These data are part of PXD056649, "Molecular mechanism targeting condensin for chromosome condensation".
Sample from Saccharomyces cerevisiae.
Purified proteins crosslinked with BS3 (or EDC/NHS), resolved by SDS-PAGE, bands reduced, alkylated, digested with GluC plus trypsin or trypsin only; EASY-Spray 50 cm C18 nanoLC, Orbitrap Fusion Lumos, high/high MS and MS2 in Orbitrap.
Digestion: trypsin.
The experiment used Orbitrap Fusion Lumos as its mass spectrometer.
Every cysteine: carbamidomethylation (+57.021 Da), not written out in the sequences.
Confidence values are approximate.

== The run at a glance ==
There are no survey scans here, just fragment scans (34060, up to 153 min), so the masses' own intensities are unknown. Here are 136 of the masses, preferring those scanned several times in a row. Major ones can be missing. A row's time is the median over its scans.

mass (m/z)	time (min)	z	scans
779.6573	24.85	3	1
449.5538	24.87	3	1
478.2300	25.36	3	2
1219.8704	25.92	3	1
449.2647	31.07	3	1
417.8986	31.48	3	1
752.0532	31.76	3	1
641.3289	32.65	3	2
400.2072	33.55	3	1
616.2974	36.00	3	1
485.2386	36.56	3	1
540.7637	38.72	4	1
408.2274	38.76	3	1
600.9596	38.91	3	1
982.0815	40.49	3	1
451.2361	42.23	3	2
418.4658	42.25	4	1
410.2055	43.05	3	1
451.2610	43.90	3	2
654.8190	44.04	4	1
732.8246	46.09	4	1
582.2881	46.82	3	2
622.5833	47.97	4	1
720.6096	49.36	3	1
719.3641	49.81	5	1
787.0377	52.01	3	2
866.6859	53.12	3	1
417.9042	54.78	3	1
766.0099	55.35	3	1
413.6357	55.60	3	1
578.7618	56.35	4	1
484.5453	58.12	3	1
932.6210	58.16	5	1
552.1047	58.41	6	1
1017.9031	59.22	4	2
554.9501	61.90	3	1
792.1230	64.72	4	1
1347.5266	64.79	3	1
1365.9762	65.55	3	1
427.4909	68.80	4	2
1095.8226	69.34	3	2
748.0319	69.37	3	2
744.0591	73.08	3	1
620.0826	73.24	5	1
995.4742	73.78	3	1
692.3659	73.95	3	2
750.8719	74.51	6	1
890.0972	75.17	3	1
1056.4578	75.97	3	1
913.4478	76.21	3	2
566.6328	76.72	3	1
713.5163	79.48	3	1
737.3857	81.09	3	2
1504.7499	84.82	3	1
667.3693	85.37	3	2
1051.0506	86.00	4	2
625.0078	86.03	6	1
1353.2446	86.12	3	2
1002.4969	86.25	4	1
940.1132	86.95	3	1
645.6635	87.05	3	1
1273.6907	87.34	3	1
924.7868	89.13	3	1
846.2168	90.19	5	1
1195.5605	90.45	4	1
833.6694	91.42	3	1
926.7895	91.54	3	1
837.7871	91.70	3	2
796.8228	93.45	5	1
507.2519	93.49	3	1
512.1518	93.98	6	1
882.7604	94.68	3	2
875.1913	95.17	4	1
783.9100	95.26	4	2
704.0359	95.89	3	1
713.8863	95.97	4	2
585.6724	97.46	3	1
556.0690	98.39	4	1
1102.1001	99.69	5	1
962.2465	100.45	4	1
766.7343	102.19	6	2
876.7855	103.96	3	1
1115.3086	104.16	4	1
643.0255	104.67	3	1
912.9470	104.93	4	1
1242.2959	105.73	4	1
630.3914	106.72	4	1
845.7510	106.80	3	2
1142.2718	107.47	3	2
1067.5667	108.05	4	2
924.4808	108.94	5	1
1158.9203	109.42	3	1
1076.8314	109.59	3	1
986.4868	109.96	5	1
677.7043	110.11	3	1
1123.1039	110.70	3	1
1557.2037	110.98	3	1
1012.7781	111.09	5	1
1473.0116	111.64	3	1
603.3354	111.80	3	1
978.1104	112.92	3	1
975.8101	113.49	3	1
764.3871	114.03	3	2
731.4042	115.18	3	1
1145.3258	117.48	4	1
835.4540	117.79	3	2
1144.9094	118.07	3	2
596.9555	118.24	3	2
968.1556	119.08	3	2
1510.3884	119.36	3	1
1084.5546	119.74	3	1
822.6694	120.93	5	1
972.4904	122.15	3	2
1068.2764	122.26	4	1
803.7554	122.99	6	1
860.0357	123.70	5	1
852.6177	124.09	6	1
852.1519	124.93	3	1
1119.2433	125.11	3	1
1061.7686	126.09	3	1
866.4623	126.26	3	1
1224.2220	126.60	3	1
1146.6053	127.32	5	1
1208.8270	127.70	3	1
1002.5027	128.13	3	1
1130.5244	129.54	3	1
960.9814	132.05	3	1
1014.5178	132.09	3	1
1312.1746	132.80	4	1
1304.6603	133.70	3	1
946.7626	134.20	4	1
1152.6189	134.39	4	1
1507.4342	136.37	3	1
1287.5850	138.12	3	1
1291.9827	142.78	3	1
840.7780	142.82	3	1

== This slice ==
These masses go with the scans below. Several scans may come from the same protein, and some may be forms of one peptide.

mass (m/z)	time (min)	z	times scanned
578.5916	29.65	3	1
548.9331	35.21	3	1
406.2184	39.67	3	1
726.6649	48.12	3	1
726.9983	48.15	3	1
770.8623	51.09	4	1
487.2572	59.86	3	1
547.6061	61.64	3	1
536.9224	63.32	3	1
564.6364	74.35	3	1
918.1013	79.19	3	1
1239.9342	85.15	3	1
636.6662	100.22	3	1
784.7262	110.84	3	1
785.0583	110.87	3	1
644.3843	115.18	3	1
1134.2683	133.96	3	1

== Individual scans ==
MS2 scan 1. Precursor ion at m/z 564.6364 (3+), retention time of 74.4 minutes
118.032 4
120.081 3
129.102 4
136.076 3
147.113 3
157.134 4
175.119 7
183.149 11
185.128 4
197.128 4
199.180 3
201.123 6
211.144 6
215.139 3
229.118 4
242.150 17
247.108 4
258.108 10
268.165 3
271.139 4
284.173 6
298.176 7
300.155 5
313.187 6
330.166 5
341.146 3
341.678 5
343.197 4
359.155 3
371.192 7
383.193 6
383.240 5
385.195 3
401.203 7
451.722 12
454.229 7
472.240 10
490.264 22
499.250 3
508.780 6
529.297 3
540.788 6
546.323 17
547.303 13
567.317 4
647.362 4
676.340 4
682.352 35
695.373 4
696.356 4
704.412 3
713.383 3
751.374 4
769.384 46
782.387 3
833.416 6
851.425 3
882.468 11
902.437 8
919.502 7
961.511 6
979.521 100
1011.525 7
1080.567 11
Fragment assignments:
* 979.521 = y9
* 769.384 = y7
* 682.352 = y6
* 490.264 = y9^2
* 242.150 = b3
* 1080.567 = y10
* 882.468 = y8
* 183.149 = PI-CO internal
* 258.108 = AAD internal
* 298.176 = PIS internal
* 401.203 = ADLT internal
* 371.192 = IAAD internal
* 211.144 = PI internal
* 540.788 = y10^2
* 284.173 = y2
* 961.511 = y9-H2O
* 201.123 = IS internal
* 313.187 = b4
* 300.155 = ADL internal
* 330.166 = DLT internal
* 383.240 = y3
* 341.678 = y6^2
* 185.128 = AI internal
* 197.128 = LT-H2O internal
* 751.374 = y7-H2O
* 695.373 = b8-H2O
* 129.102 = y1-H2O
* 157.134 = AI-CO internal
* 229.118 = DL internal
* 147.113 = y1
* 215.139 = LT internal
* 385.195 = y7^2
* 713.383 = b8
* 499.250 = b6
Putative IDs:
- GAIAADLTPISPSDVHK, probability 99%

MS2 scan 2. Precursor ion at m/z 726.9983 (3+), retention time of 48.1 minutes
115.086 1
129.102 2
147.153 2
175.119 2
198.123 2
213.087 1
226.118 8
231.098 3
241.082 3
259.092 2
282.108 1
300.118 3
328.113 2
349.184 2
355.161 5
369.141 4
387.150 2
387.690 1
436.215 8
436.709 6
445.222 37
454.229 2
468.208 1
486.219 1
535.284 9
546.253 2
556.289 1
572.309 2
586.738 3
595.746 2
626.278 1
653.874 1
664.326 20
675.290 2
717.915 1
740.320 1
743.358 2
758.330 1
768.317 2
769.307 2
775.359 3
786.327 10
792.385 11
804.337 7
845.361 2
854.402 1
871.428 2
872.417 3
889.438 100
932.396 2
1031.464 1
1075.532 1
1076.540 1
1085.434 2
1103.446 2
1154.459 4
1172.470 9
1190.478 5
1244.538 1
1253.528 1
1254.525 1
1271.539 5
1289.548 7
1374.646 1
Fragment assignments:
* 889.438 = y8
* 445.222 = y8^2
* 664.326 = y6
* 792.385 = y7
* 786.327 = b7-H2O
* 535.284 = y5
* 1172.470 = b11-H2O
* 436.215 = y4
* 226.118 = PQ internal
* 804.337 = b7
* 1289.548 = b12
* 436.709 = y8-NH3^2
* 1190.478 = b11
* 1271.539 = b12-H2O
* 355.161 = PQE internal
* 775.359 = y7-NH3
* 872.417 = y8-NH3
* 300.118 = PSD internal
* 586.738 = b11-H2O^2
* 231.098 = a2
* 241.082 = b2-H2O
* 259.092 = b2
* 387.150 = PSDS internal
* 675.290 = b6
* 454.229 = VPQE internal
* 328.113 = b3-H2O
* 871.428 = y8-H2O
* 175.119 = y1
* 349.184 = y3
* 1085.434 = b10-H2O
* 1103.446 = b10
* 595.746 = b11^2
* 198.123 = PQ-CO internal
* 486.219 = PSDSV internal
* 1374.646 = y13
* 282.108 = PSD-H2O internal
* 387.690 = y7-H2O^2
* 1076.540 = y10 13C
* 1075.532 = y10
Putative IDs:
- EESSNKEPSDSVPQEVSSSR as its M+1 isotope, probability 99%

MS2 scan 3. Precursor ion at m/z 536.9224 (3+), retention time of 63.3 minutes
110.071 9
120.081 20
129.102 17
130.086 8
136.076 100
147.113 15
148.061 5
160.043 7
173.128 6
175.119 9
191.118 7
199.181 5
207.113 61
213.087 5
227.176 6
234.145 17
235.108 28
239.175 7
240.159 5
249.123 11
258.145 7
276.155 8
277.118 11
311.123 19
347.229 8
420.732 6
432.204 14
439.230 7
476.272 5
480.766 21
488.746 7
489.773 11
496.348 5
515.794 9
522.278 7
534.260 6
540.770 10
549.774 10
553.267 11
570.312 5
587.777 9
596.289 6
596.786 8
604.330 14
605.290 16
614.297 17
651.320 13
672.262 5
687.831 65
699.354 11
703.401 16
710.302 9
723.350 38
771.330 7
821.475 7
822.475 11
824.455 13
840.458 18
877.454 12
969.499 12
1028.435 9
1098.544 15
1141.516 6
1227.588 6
Fragment assignments:
* 136.076 = immonium Y
* 687.831 = y11^2
* 207.113 = a2
* 723.350 = y12^2
* 235.108 = b2
* 120.081 = immonium F
* 840.458 = y7
* 234.145 = y2
* 614.297 = y10^2
* 129.102 = y1-H2O
* 703.401 = y6
* 605.290 = y10-H2O^2
* 147.113 = y1
* 1098.544 = y9
* 604.330 = y5
* 969.499 = y8
* 249.123 = FE-CO internal
* 277.118 = FE internal
* 540.770 = y9-H2O^2
* 549.774 = y9^2
* 110.071 = immonium H
* 130.086 = y1-NH3
* 347.229 = y3
* 1227.588 = y10
* 420.732 = y7^2
* 476.272 = y4
Putative IDs:
- YAFEEEHVQELSK, probability 99%

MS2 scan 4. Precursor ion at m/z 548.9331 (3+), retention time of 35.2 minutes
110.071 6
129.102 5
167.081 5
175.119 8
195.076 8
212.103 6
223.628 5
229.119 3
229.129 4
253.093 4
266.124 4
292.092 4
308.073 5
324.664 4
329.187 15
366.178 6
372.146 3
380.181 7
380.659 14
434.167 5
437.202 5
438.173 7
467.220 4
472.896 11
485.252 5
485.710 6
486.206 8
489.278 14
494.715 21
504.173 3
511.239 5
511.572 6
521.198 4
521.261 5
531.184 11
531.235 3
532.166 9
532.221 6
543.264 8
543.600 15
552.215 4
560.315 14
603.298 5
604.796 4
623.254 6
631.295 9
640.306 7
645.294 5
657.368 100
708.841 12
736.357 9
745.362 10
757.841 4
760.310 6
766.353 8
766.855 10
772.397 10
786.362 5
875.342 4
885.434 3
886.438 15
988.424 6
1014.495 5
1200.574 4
Fragment assignments:
* 657.368 = y6
* 494.715 = b9^2
* 886.438 = y8
* 329.187 = y6^2
* 489.278 = y4
* 560.315 = y5
* 708.841 = y13^2
* 472.896 = y13^3
* 772.397 = y7
* 766.855 = y14^2 13C
* 631.295 = b6
* 175.119 = y1
* 766.353 = y14^2
* 486.206 = b9-NH3^2
* 640.306 = y12^2
* 380.181 = b7^2
* 988.424 = b9
* 110.071 = immonium H
* 366.178 = b3
* 485.710 = b9-H2O^2
* 511.572 = y14^3 13C
* 603.298 = a6
* 437.202 = b8^2
* 511.239 = y14^3
* 1014.495 = y9
* 604.796 = y11^2
* 266.124 = HQ internal
* 253.093 = DH internal
* 757.841 = y14-NH3^2
* 229.119 = b2
Putative IDs:
- IDHAGHQNDPASQVR, probability 99%

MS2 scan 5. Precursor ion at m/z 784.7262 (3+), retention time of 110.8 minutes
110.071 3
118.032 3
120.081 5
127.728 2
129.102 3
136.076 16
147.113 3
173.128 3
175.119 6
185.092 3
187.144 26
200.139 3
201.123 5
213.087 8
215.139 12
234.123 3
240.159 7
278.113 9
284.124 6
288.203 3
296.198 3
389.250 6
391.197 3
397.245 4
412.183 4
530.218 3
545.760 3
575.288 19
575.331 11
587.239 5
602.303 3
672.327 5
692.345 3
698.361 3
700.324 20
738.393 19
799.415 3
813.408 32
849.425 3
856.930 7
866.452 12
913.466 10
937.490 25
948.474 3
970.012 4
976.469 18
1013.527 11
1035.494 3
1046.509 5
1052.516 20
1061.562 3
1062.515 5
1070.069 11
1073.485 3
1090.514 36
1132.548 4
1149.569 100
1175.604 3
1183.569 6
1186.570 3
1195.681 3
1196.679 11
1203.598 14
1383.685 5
Fragment assignments:
* 1149.569 = y9
* 1090.514 = b9
* 813.408 = b7
* 187.144 = TL-CO internal
* 937.490 = y7
* 1052.516 = y8
* 700.324 = b6
* 738.393 = y5
* 575.288 = y9^2
* 976.469 = b8
* 136.076 = immonium Y
* 1203.598 = b10
* 215.139 = TL internal
* 866.452 = y6
* 575.331 = y4
* 278.113 = YN internal
* 213.087 = PD internal
* 175.119 = y1
* 389.250 = y3
* 284.124 = PDA internal
* 1062.515 = a9
* 672.327 = a6
* 120.081 = immonium F
* 587.239 = b5
* 412.183 = PDAQ internal
* 1132.548 = y9-NH3
* 1073.485 = b9-NH3
* 234.123 = a2
* 530.218 = b4
* 849.425 = y6-NH3
* 1175.604 = a10
* 1186.570 = b10-NH3
* 185.092 = PD-CO internal
* 948.474 = a8
* 602.303 = b10^2
* 545.760 = b9^2
* 288.203 = y2
* 1035.494 = y8-NH3
* 110.071 = immonium H
* 391.197 = IYN internal
Putative IDs:
- NFMHGLIYNLPDAQYWTLR, probability 99%

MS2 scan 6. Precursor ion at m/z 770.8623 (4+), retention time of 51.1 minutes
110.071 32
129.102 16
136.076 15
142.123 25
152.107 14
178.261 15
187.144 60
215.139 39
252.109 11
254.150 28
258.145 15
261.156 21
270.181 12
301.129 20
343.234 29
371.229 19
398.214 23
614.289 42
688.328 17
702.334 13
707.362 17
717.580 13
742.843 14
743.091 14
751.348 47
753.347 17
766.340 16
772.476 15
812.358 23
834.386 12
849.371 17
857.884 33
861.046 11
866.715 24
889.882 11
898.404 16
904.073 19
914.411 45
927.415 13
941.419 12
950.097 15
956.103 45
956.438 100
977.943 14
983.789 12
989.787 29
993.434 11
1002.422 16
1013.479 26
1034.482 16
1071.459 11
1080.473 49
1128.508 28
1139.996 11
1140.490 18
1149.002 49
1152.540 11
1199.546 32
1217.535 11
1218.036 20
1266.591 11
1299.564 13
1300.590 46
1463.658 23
Fragment assignments:
* 956.438 = y26^3 13C
* 187.144 = a2
* 1080.473 = y20^2
* 1149.002 = y21^2
* 751.348 = y6
* 1300.590 = y11
* 914.411 = y7
* 956.103 = y26^3
* 614.289 = y5
* 215.139 = b2
* 857.884 = y15^2
* 110.071 = immonium H
* 1199.546 = y10
* 989.787 = y27^3
* 343.234 = a4
* 1128.508 = y9
* 254.150 = b3-H2O
* 1013.479 = y8
* 398.214 = y3
* 1463.658 = y12
* 261.156 = y2
* 1218.036 = y22^2 13C
* 301.129 = YH internal
* 904.073 = y24^3
* 371.229 = b4
* 1140.490 = y21-NH3^2
* 849.371 = y15-NH3^2
* 766.340 = y21^3
* 1034.482 = b20^2
* 129.102 = y1-H2O
* 1002.422 = y18^2
* 258.145 = TGV internal
* 136.076 = immonium Y
* 270.181 = GVI internal
* 1071.459 = y20-H2O^2
* 252.109 = HN internal
* 1139.996 = y21-H2O^2
* 1217.535 = y22^2
Putative IDs:
- LTGVIYHHGVSSDGGHYTADVYHSEHNK, probability 99%

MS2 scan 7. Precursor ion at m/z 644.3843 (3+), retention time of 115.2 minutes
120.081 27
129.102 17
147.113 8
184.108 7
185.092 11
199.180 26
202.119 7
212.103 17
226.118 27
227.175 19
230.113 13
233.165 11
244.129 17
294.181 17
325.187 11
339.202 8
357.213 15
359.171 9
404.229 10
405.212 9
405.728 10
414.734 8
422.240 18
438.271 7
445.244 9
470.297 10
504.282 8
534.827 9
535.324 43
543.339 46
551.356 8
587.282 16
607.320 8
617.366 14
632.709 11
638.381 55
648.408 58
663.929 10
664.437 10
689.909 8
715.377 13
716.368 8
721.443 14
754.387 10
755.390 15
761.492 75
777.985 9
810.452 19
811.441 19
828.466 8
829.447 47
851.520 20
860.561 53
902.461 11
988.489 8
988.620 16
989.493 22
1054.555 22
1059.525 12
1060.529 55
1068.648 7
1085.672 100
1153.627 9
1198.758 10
Fragment assignments:
* 1085.672 = y9
* 761.492 = y6
* 648.408 = y5
* 638.381 = precursor-H2O^3
* 860.561 = y7
* 829.447 = b7-NH3
* 543.339 = y9^2
* 535.324 = y4
* 226.118 = PQ internal
* 120.081 = immonium F
* 199.180 = LL-CO internal
* 1054.555 = b9-NH3
* 851.520 = y14^2
* 227.175 = LL internal
* 422.240 = y3
* 244.129 = DK internal
* 294.181 = y2
* 212.103 = b2-H2O
* 129.102 = y1-H2O
* 587.282 = b5-H2O
* 988.620 = y8
* 357.213 = IDK internal
* 721.443 = y12^2
* 715.377 = b6-H2O
* 230.113 = b2
* 325.187 = PQV internal
* 664.437 = PQVLLI internal
* 470.297 = IDKL internal
* 663.929 = y11^2
* 1198.758 = y10
* 404.229 = y3-H2O
* 359.171 = b3-H2O
* 1153.627 = b10-NH3
* 777.985 = y13^2
* 405.212 = y3-NH3
* 534.827 = y9-NH3^2
* 716.368 = b6-NH3
* 689.909 = b12-H2O^2
* 504.282 = FIDK internal
* 339.202 = LPQ internal
* 414.734 = b7-H2O^2
* 147.113 = y1
* 828.466 = b7-H2O
* 551.356 = PQVLL internal
* 1068.648 = y9-NH3
* 438.271 = LPQV internal
* 202.119 = a2
Putative IDs:
- QTFIDKLPQVLLIQFK, probability 99%

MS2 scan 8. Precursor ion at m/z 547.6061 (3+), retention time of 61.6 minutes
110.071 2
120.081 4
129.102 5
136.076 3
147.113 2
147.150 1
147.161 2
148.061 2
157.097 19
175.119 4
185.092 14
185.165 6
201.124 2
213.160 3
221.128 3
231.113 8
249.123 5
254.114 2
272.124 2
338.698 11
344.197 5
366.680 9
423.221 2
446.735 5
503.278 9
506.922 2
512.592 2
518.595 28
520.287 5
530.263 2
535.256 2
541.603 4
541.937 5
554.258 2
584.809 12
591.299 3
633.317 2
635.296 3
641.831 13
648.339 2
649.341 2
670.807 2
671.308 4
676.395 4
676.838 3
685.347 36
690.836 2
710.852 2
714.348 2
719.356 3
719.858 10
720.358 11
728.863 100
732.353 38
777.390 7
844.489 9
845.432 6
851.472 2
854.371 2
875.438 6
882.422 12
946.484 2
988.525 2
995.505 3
Fragment assignments:
* 728.863 = y12^2
* 685.347 = y11^2
* 518.595 = y13^3
* 157.097 = a2
* 185.092 = b2
* 641.831 = y10^2
* 584.809 = y9^2
* 720.358 = y12-H2O^2 13C
* 338.698 = y5^2
* 719.858 = y12-H2O^2
* 503.278 = y8^2
* 231.113 = FT-H2O internal
* 777.390 = y13^2
* 875.438 = y7-NH3
* 446.735 = y7^2
* 249.123 = FT internal
* 541.937 = precursor-H2O^3 13C
* 520.287 = y4
* 175.119 = y1
* 676.395 = y5
* 120.081 = immonium F
* 541.603 = precursor-H2O^3
* 136.076 = immonium Y
* 676.838 = y11-NH3^2
* 221.128 = FT-CO internal
* 254.114 = b3-H2O
* 272.124 = b3
* 988.525 = y8-NH3
* 633.317 = y10-NH3^2
Putative IDs:
- SPSSNYITDRPFTR, probability 99%

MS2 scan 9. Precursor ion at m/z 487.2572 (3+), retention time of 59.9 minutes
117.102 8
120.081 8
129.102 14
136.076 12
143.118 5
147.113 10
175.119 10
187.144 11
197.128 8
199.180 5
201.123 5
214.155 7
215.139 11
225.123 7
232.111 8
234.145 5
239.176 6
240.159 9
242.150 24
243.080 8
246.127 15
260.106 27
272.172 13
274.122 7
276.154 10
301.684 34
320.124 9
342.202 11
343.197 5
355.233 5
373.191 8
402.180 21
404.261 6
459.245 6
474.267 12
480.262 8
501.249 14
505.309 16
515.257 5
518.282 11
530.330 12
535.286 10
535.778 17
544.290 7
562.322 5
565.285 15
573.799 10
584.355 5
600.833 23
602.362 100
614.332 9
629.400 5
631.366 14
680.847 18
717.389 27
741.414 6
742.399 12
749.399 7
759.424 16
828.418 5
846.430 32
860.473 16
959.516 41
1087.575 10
Fragment assignments:
* 602.362 = y5
* 959.516 = y8
* 301.684 = y5^2
* 846.430 = y7
* 717.389 = y6
* 260.106 = b2
* 242.150 = LQ internal
* 600.833 = y10^2
* 402.180 = CLQ internal
* 680.847 = y11^2
* 535.778 = y9-NH3^2
* 505.309 = y4
* 246.127 = CL-CO internal
* 501.249 = b4
* 129.102 = y1-H2O
* 147.113 = y1
* 1087.575 = y9
* 535.286 = y9-H2O^2
* 614.332 = b5
* 373.191 = b3
* 232.111 = a2
* 480.262 = y8^2
* 544.290 = y9^2
* 214.155 = LQ-CO internal
* 274.122 = CL internal
* 404.261 = y3
* 584.355 = y5-H2O
* 828.418 = y7-H2O
* 355.233 = LQI internal
Putative IDs:
- VCLQIEDPTTRK, probability 99%

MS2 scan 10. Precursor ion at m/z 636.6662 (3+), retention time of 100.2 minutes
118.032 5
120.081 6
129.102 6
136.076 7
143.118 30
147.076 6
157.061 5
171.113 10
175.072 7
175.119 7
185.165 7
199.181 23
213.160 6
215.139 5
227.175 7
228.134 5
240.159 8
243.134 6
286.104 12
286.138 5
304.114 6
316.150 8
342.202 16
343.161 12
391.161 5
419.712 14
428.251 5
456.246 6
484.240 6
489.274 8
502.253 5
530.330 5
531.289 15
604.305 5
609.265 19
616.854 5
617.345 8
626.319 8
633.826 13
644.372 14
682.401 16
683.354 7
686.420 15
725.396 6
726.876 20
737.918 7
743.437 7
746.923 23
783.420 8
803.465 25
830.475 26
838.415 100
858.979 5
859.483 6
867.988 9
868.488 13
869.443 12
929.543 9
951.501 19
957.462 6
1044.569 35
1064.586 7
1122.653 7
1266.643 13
Fragment assignments:
* 838.415 = y7
* 143.118 = a2
* 726.876 = y13^2
* 951.501 = y8
* 342.202 = DLL internal
* 419.712 = y7^2
* 1266.643 = y11
* 633.826 = y11^2
* 343.161 = b4
* 869.443 = y16^2
* 171.113 = b2
* 783.420 = y14^2
* 489.274 = y4
* 316.150 = DLS internal
* 175.119 = y1
* 683.354 = y12^2
* 1064.586 = y9
* 456.246 = b5
* 228.134 = b3
* 286.138 = LGD internal
* 604.305 = y5
* 428.251 = a5
Putative IDs:
- GLGDLSVSDLLPHDNLSR, probability 99%

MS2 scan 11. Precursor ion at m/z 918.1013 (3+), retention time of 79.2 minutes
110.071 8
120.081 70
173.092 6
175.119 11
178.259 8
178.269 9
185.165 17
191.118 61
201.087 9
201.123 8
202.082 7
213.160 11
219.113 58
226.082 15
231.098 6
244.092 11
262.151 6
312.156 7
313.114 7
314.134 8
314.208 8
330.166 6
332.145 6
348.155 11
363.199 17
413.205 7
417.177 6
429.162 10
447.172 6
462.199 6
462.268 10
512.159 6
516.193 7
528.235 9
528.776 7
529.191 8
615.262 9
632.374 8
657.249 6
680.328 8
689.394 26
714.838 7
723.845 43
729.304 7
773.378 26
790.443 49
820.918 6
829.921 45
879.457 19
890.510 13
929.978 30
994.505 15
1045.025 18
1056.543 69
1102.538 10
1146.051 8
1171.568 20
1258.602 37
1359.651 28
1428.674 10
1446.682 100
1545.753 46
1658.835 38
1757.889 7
Fragment assignments:
* 1446.682 = y14
* 120.081 = immonium F
* 1056.543 = y10
* 191.118 = a2
* 219.113 = b2
* 790.443 = y8
* 1545.753 = y15
* 829.921 = y16^2
* 723.845 = y14^2
* 1658.835 = y16
* 1258.602 = y12
* 929.978 = y18^2
* 1359.651 = y13
* 773.378 = y15^2
* 689.394 = y7
* 1171.568 = y11
* 879.457 = y17^2
* 1045.025 = y20^2
* 363.199 = y3
* 185.165 = VL-CO internal
* 226.082 = EN-H2O internal
* 994.505 = y19^2
* 348.155 = b3
* 175.119 = y1
* 213.160 = VL internal
* 244.092 = EN internal
* 462.268 = y4
* 1102.538 = y21^2
* 1428.674 = y14-H2O
* 201.087 = AE internal
* 201.123 = TV internal
* 314.134 = TET-H2O internal
* 680.328 = y13^2
* 314.208 = TVL internal
* 1146.051 = y22^2
* 110.071 = immonium H
* 632.374 = y6
* 202.082 = NS internal
* 1757.889 = y17
* 714.838 = y14-H2O^2
* 528.776 = y10^2
* 312.156 = ETV-H2O internal
* 262.151 = y2
* 447.172 = DTET internal
* 330.166 = ETV internal
* 231.098 = TE internal
* 332.145 = TET internal
* 820.918 = y16-H2O^2
* 173.092 = AE-CO internal
* 462.199 = b4
Putative IDs:
- FAENSDTETVLVSTSDHETGGLVTSR, probability 99%

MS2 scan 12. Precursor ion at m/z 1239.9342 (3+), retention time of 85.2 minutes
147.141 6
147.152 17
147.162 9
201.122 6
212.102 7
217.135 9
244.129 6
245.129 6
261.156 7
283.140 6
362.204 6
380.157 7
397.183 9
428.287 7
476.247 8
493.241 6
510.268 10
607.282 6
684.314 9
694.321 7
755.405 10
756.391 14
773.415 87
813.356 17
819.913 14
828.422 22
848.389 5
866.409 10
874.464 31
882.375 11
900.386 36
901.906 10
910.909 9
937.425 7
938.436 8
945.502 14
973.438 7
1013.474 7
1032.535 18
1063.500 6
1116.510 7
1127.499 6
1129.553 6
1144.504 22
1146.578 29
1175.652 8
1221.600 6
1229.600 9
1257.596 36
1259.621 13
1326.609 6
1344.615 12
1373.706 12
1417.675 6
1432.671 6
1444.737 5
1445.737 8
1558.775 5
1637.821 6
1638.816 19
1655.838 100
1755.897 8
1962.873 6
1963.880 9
Fragment assignments:
* 1655.838 = y16
* 773.415 = y7
* 900.386 = b8
* 1257.596 = b11
* 874.464 = y8
* 1146.578 = y11
* 828.422 = y16^2
* 1144.504 = b10
* 1638.816 = y16-NH3
* 1032.535 = y10
* 813.356 = b7
* 945.502 = y9
* 756.391 = y7-NH3
* 819.913 = y16-NH3^2
* 1373.706 = y13
* 1344.615 = b12
* 882.375 = b8-H2O
* 755.405 = y7-H2O
* 510.268 = PNANL internal
* 901.906 = b17-H2O^2
* 217.135 = a2
* 1229.600 = a11
* 684.314 = b6
* 910.909 = b17^2
* 397.183 = PNAN internal
* 1963.880 = b19 13C
* 476.247 = y4
* 1445.737 = y14 13C
* 212.102 = PN internal
* 973.438 = b19-NH3^2
* 1116.510 = a10
* 261.156 = y2
* 937.425 = b18-H2O^2
* 1962.873 = b19
* 362.204 = y3
* 1129.553 = y11-NH3
* 245.129 = b2
* 283.140 = PNA internal
* 244.129 = y2-NH3
* 1637.821 = y16-H2O
* 1326.609 = b12-H2O
* 201.122 = IS internal
* 1221.600 = y25-H2O^2
* 1558.775 = y15
* 1444.737 = y14
Putative IDs:
- MISTHNESPFLSSSSNTAAVPNANLNSATPSLNTNK as its M+1 isotope, probability 99%

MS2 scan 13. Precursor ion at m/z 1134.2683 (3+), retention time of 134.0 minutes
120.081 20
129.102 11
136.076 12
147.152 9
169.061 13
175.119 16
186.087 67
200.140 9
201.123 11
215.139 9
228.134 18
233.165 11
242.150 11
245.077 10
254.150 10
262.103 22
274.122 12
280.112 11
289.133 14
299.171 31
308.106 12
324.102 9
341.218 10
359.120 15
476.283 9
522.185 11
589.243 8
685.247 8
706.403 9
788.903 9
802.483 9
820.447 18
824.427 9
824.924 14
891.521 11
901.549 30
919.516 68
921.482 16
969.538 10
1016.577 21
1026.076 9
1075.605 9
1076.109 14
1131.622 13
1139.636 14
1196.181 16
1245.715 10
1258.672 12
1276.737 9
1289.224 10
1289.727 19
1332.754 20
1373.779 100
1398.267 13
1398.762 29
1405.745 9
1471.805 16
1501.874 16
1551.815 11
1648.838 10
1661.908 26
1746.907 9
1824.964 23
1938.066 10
Fragment assignments:
* 1373.779 = y12
* 186.087 = b2
* 299.171 = b3
* 901.549 = y8
* 1398.762 = y24^2 13C
* 1661.908 = y14
* 1824.964 = y15
* 1016.577 = y9
* 120.081 = immonium F
* 1332.754 = y23^2
* 1289.727 = y22^2 13C
* 228.134 = NI internal
* 1196.181 = y20^2
* 175.119 = y1
* 1501.874 = y13
* 1471.805 = y25^2
* 1076.109 = y18^2 13C
* 1139.636 = y19^2
* 289.133 = CK internal
* 169.061 = b2-NH3
* 1398.267 = y24^2
* 308.106 = CF internal
* 136.076 = immonium Y
* 274.122 = IC internal
* 201.123 = LS internal
* 1551.815 = y26^2
* 280.112 = CF-CO internal
* 242.150 = LQ internal
* 1938.066 = y16
* 1245.715 = y21^2
* 1289.224 = y22^2
* 341.218 = VLQ internal
* 969.538 = y16^2
* 324.102 = YC internal
* 802.483 = y7
* 1276.737 = y11
* 1026.076 = y17^2
* 476.283 = y4
* 200.140 = NI-CO internal
* 1075.605 = y18^2
* 589.243 = b5-NH3
Putative IDs:
- ANICFMSSVLQVLLYCKPFIDVINVLSTR, probability 99%

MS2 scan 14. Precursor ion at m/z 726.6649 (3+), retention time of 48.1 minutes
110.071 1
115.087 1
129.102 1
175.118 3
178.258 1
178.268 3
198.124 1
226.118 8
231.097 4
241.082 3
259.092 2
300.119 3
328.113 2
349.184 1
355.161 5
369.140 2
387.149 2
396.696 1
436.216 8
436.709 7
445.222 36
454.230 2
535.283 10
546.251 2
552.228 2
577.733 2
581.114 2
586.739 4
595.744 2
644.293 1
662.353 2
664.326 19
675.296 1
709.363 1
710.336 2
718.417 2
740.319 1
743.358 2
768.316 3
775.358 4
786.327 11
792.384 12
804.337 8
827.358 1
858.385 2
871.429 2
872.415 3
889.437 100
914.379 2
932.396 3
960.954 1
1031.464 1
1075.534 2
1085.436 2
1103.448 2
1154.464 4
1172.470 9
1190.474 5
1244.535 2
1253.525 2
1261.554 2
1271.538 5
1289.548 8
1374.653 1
Fragment assignments:
* 889.437 = y8
* 445.222 = y8^2
* 664.326 = y6
* 792.384 = y7
* 786.327 = b7-H2O
* 535.283 = y5
* 1172.470 = b11-H2O
* 436.216 = y4
* 804.337 = b7
* 1289.548 = b12
* 226.118 = PQ internal
* 436.709 = y8-NH3^2
* 1190.474 = b11
* 1271.538 = b12-H2O
* 355.161 = PQE internal
* 231.097 = a2
* 775.358 = y7-NH3
* 586.739 = b11-H2O^2
* 872.415 = y8-NH3
* 300.119 = PSD internal
* 241.082 = b2-H2O
* 175.118 = y1
* 871.429 = y8-H2O
* 595.744 = b11^2
* 259.092 = b2
* 387.149 = PSDS internal
* 1103.448 = b10
* 328.113 = b3-H2O
* 1075.534 = y10
* 454.230 = VPQE internal
* 552.228 = b10^2
* 1261.554 = a12
* 1085.436 = b10-H2O
* 1374.653 = y13
* 396.696 = y7^2
* 675.296 = b6
* 349.184 = y3
* 198.124 = PQ-CO internal
Putative IDs:
- EESSNKEPSDSVPQEVSSSR, probability 99%

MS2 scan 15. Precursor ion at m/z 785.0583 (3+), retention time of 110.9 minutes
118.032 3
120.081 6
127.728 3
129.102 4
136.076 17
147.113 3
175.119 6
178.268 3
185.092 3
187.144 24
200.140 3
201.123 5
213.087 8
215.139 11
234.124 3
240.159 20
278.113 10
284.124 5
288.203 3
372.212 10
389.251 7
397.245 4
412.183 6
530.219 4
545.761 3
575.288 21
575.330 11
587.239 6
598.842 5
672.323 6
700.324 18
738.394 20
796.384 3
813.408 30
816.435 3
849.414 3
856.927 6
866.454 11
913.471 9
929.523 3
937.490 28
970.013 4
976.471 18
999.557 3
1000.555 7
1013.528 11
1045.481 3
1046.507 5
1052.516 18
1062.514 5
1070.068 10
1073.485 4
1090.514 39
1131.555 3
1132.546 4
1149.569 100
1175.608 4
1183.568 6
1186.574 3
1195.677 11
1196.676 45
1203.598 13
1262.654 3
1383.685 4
Fragment assignments:
* 1149.569 = y9
* 1090.514 = b9
* 813.408 = b7
* 937.490 = y7
* 187.144 = TL-CO internal
* 575.288 = y9^2
* 738.394 = y5
* 1052.516 = y8
* 700.324 = b6
* 976.471 = b8
* 136.076 = immonium Y
* 1203.598 = b10
* 215.139 = TL internal
* 866.454 = y6
* 575.330 = y4
* 278.113 = YN internal
* 213.087 = PD internal
* 389.251 = y3
* 175.119 = y1
* 120.081 = immonium F
* 587.239 = b5
* 412.183 = PDAQ internal
* 1062.514 = a9
* 284.124 = PDA internal
* 1132.546 = y9-NH3
* 530.219 = b4
* 1073.485 = b9-NH3
* 1175.608 = a10
* 796.384 = b7-NH3
* 288.203 = y2
* 185.092 = PD-CO internal
* 1131.555 = y9-H2O
* 545.761 = b9^2
* 1262.654 = y10
* 234.124 = a2
* 1186.574 = b10-NH3
Putative IDs:
- NFMHGLIYNLPDAQYWTLR as its M+1 isotope, probability 99%

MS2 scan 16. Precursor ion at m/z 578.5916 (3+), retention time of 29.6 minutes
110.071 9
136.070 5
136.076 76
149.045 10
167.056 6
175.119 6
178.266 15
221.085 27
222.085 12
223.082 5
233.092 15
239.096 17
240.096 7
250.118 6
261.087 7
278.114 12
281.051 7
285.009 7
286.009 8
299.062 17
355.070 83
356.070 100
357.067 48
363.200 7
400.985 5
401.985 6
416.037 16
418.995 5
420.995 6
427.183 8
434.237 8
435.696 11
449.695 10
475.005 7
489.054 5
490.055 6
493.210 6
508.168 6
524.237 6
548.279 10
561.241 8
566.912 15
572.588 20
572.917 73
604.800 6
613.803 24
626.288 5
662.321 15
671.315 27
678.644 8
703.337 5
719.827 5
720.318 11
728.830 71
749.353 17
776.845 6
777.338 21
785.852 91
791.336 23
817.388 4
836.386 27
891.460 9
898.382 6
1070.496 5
Fragment assignments:
* 785.852 = y14^2
* 136.076 = immonium Y
* 572.917 = precursor-NH3^3
* 728.830 = y13^2
* 836.386 = y8
* 671.315 = y12^2
* 613.803 = y11^2
* 777.338 = y14-NH3^2
* 572.588 = precursor-H2O^3
* 749.353 = y7
* 662.321 = y6
* 278.114 = b2
* 720.318 = y13-NH3^2
* 449.695 = b7^2
* 548.279 = y5
* 110.071 = immonium H
* 434.237 = y4
* 363.200 = y3
* 261.087 = b2-NH3
* 250.118 = a2
* 508.168 = b4
* 175.119 = y1
* 524.237 = y14^3
* 898.382 = b7
* 776.845 = y14-H2O^2
* 493.210 = b8^2
* 604.800 = y11-H2O^2
* 719.827 = y13-H2O^2
* 1070.496 = y10
Putative IDs:
- YNDDRPHSSNNASTR, probability 99%

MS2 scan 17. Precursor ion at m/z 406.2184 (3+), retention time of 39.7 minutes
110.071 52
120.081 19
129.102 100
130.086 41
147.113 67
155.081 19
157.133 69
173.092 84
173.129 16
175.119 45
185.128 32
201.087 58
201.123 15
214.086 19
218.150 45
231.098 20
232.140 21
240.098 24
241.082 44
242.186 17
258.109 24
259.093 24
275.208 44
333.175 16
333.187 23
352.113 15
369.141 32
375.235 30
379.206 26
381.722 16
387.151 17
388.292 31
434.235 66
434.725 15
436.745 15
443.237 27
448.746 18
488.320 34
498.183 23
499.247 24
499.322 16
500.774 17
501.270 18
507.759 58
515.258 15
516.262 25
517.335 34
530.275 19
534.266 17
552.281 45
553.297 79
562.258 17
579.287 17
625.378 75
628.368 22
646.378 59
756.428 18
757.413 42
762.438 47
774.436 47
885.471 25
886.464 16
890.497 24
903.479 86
Fragment assignments:
* 129.102 = y1-H2O
* 903.479 = y7
* 157.133 = a2
* 147.113 = y1
* 646.378 = y5
* 507.759 = y8-H2O^2
* 774.436 = y6
* 552.281 = y9^2
* 275.208 = y2
* 757.413 = y6-NH3
* 130.086 = y1-NH3
* 517.335 = y4
* 185.128 = b2
* 369.141 = EEQ-H2O internal
* 388.292 = y3
* 443.237 = y7-H2O^2
* 379.206 = y6-NH3^2
* 885.471 = y7-H2O
* 628.368 = y5-H2O
* 756.428 = y6-H2O
* 387.151 = EEQ internal
* 499.322 = y4-H2O
Putative IDs:
- LAEEQEELKK, probability 99%

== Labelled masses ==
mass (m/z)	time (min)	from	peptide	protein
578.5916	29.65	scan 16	YNDDRPHSSNNASTR	SET1
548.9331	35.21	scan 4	IDHAGHQNDPASQVR	PHO8
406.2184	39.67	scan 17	LAEEQEELKK	SPP41
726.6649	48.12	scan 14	EESSNKEPSDSVPQEVSSSR	SET1
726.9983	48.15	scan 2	EESSNKEPSDSVPQEVSSSR as its M+1 isotope	SET1
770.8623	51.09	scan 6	LTGVIYHHGVSSDGGHYTADVYHSEHNK	UBP3
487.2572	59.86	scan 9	VCLQIEDPTTRK	RGD1
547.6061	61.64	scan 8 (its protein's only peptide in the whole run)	SPSSNYITDRPFTR	HAA1 (rests on one peptide)
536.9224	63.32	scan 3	YAFEEEHVQELSK	RGD1
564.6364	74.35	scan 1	GAIAADLTPISPSDVHK	PFK2
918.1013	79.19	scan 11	FAENSDTETVLVSTSDHETGGLVTSR	PHO8
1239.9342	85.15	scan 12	MISTHNESPFLSSSSNTAAVPNANLNSATPSLNTNK as its M+1 isotope	RGD1
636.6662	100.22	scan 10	GLGDLSVSDLLPHDNLSR	SPP41
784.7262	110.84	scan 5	NFMHGLIYNLPDAQYWTLR	RGD1
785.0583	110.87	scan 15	NFMHGLIYNLPDAQYWTLR as its M+1 isotope	RGD1
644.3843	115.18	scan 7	QTFIDKLPQVLLIQFK	UBP3
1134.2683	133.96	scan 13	ANICFMSSVLQVLLYCKPFIDVINVLSTR	UBP3

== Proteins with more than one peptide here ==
- Scans 2, 14 and 16: 2 peptides of Histone-lysine N-methyltransferase, H3 lysine-4 specific (SET1, P38827). These scans cover residues 61-75 and 882-901 of its 1080 residues.
- Scans 3, 5, 9, 12 and 15: 4 peptides of RHO GTPase-activating protein RGD1 (RGD1, P38339). These scans cover residues 70-82, 353-388 and 573-603 of its 666 residues.
- Scans 4 and 11: 2 peptides of Repressible alkaline phosphatase (PHO8, P11491). These scans cover residues 329-343 and 358-383 of its 566 residues.
- Scans 6, 7 and 13: 3 peptides of Ubiquitin carboxyl-terminal hydrolase 3 (UBP3, Q01477). These scans cover residues 466-494, 768-783 and 846-873 of its 912 residues.
- Scans 10 and 17: 2 peptides of Protein SPP41 (SPP41, P38904). These scans cover residues 514-531 and 640-649 of its 1435 residues.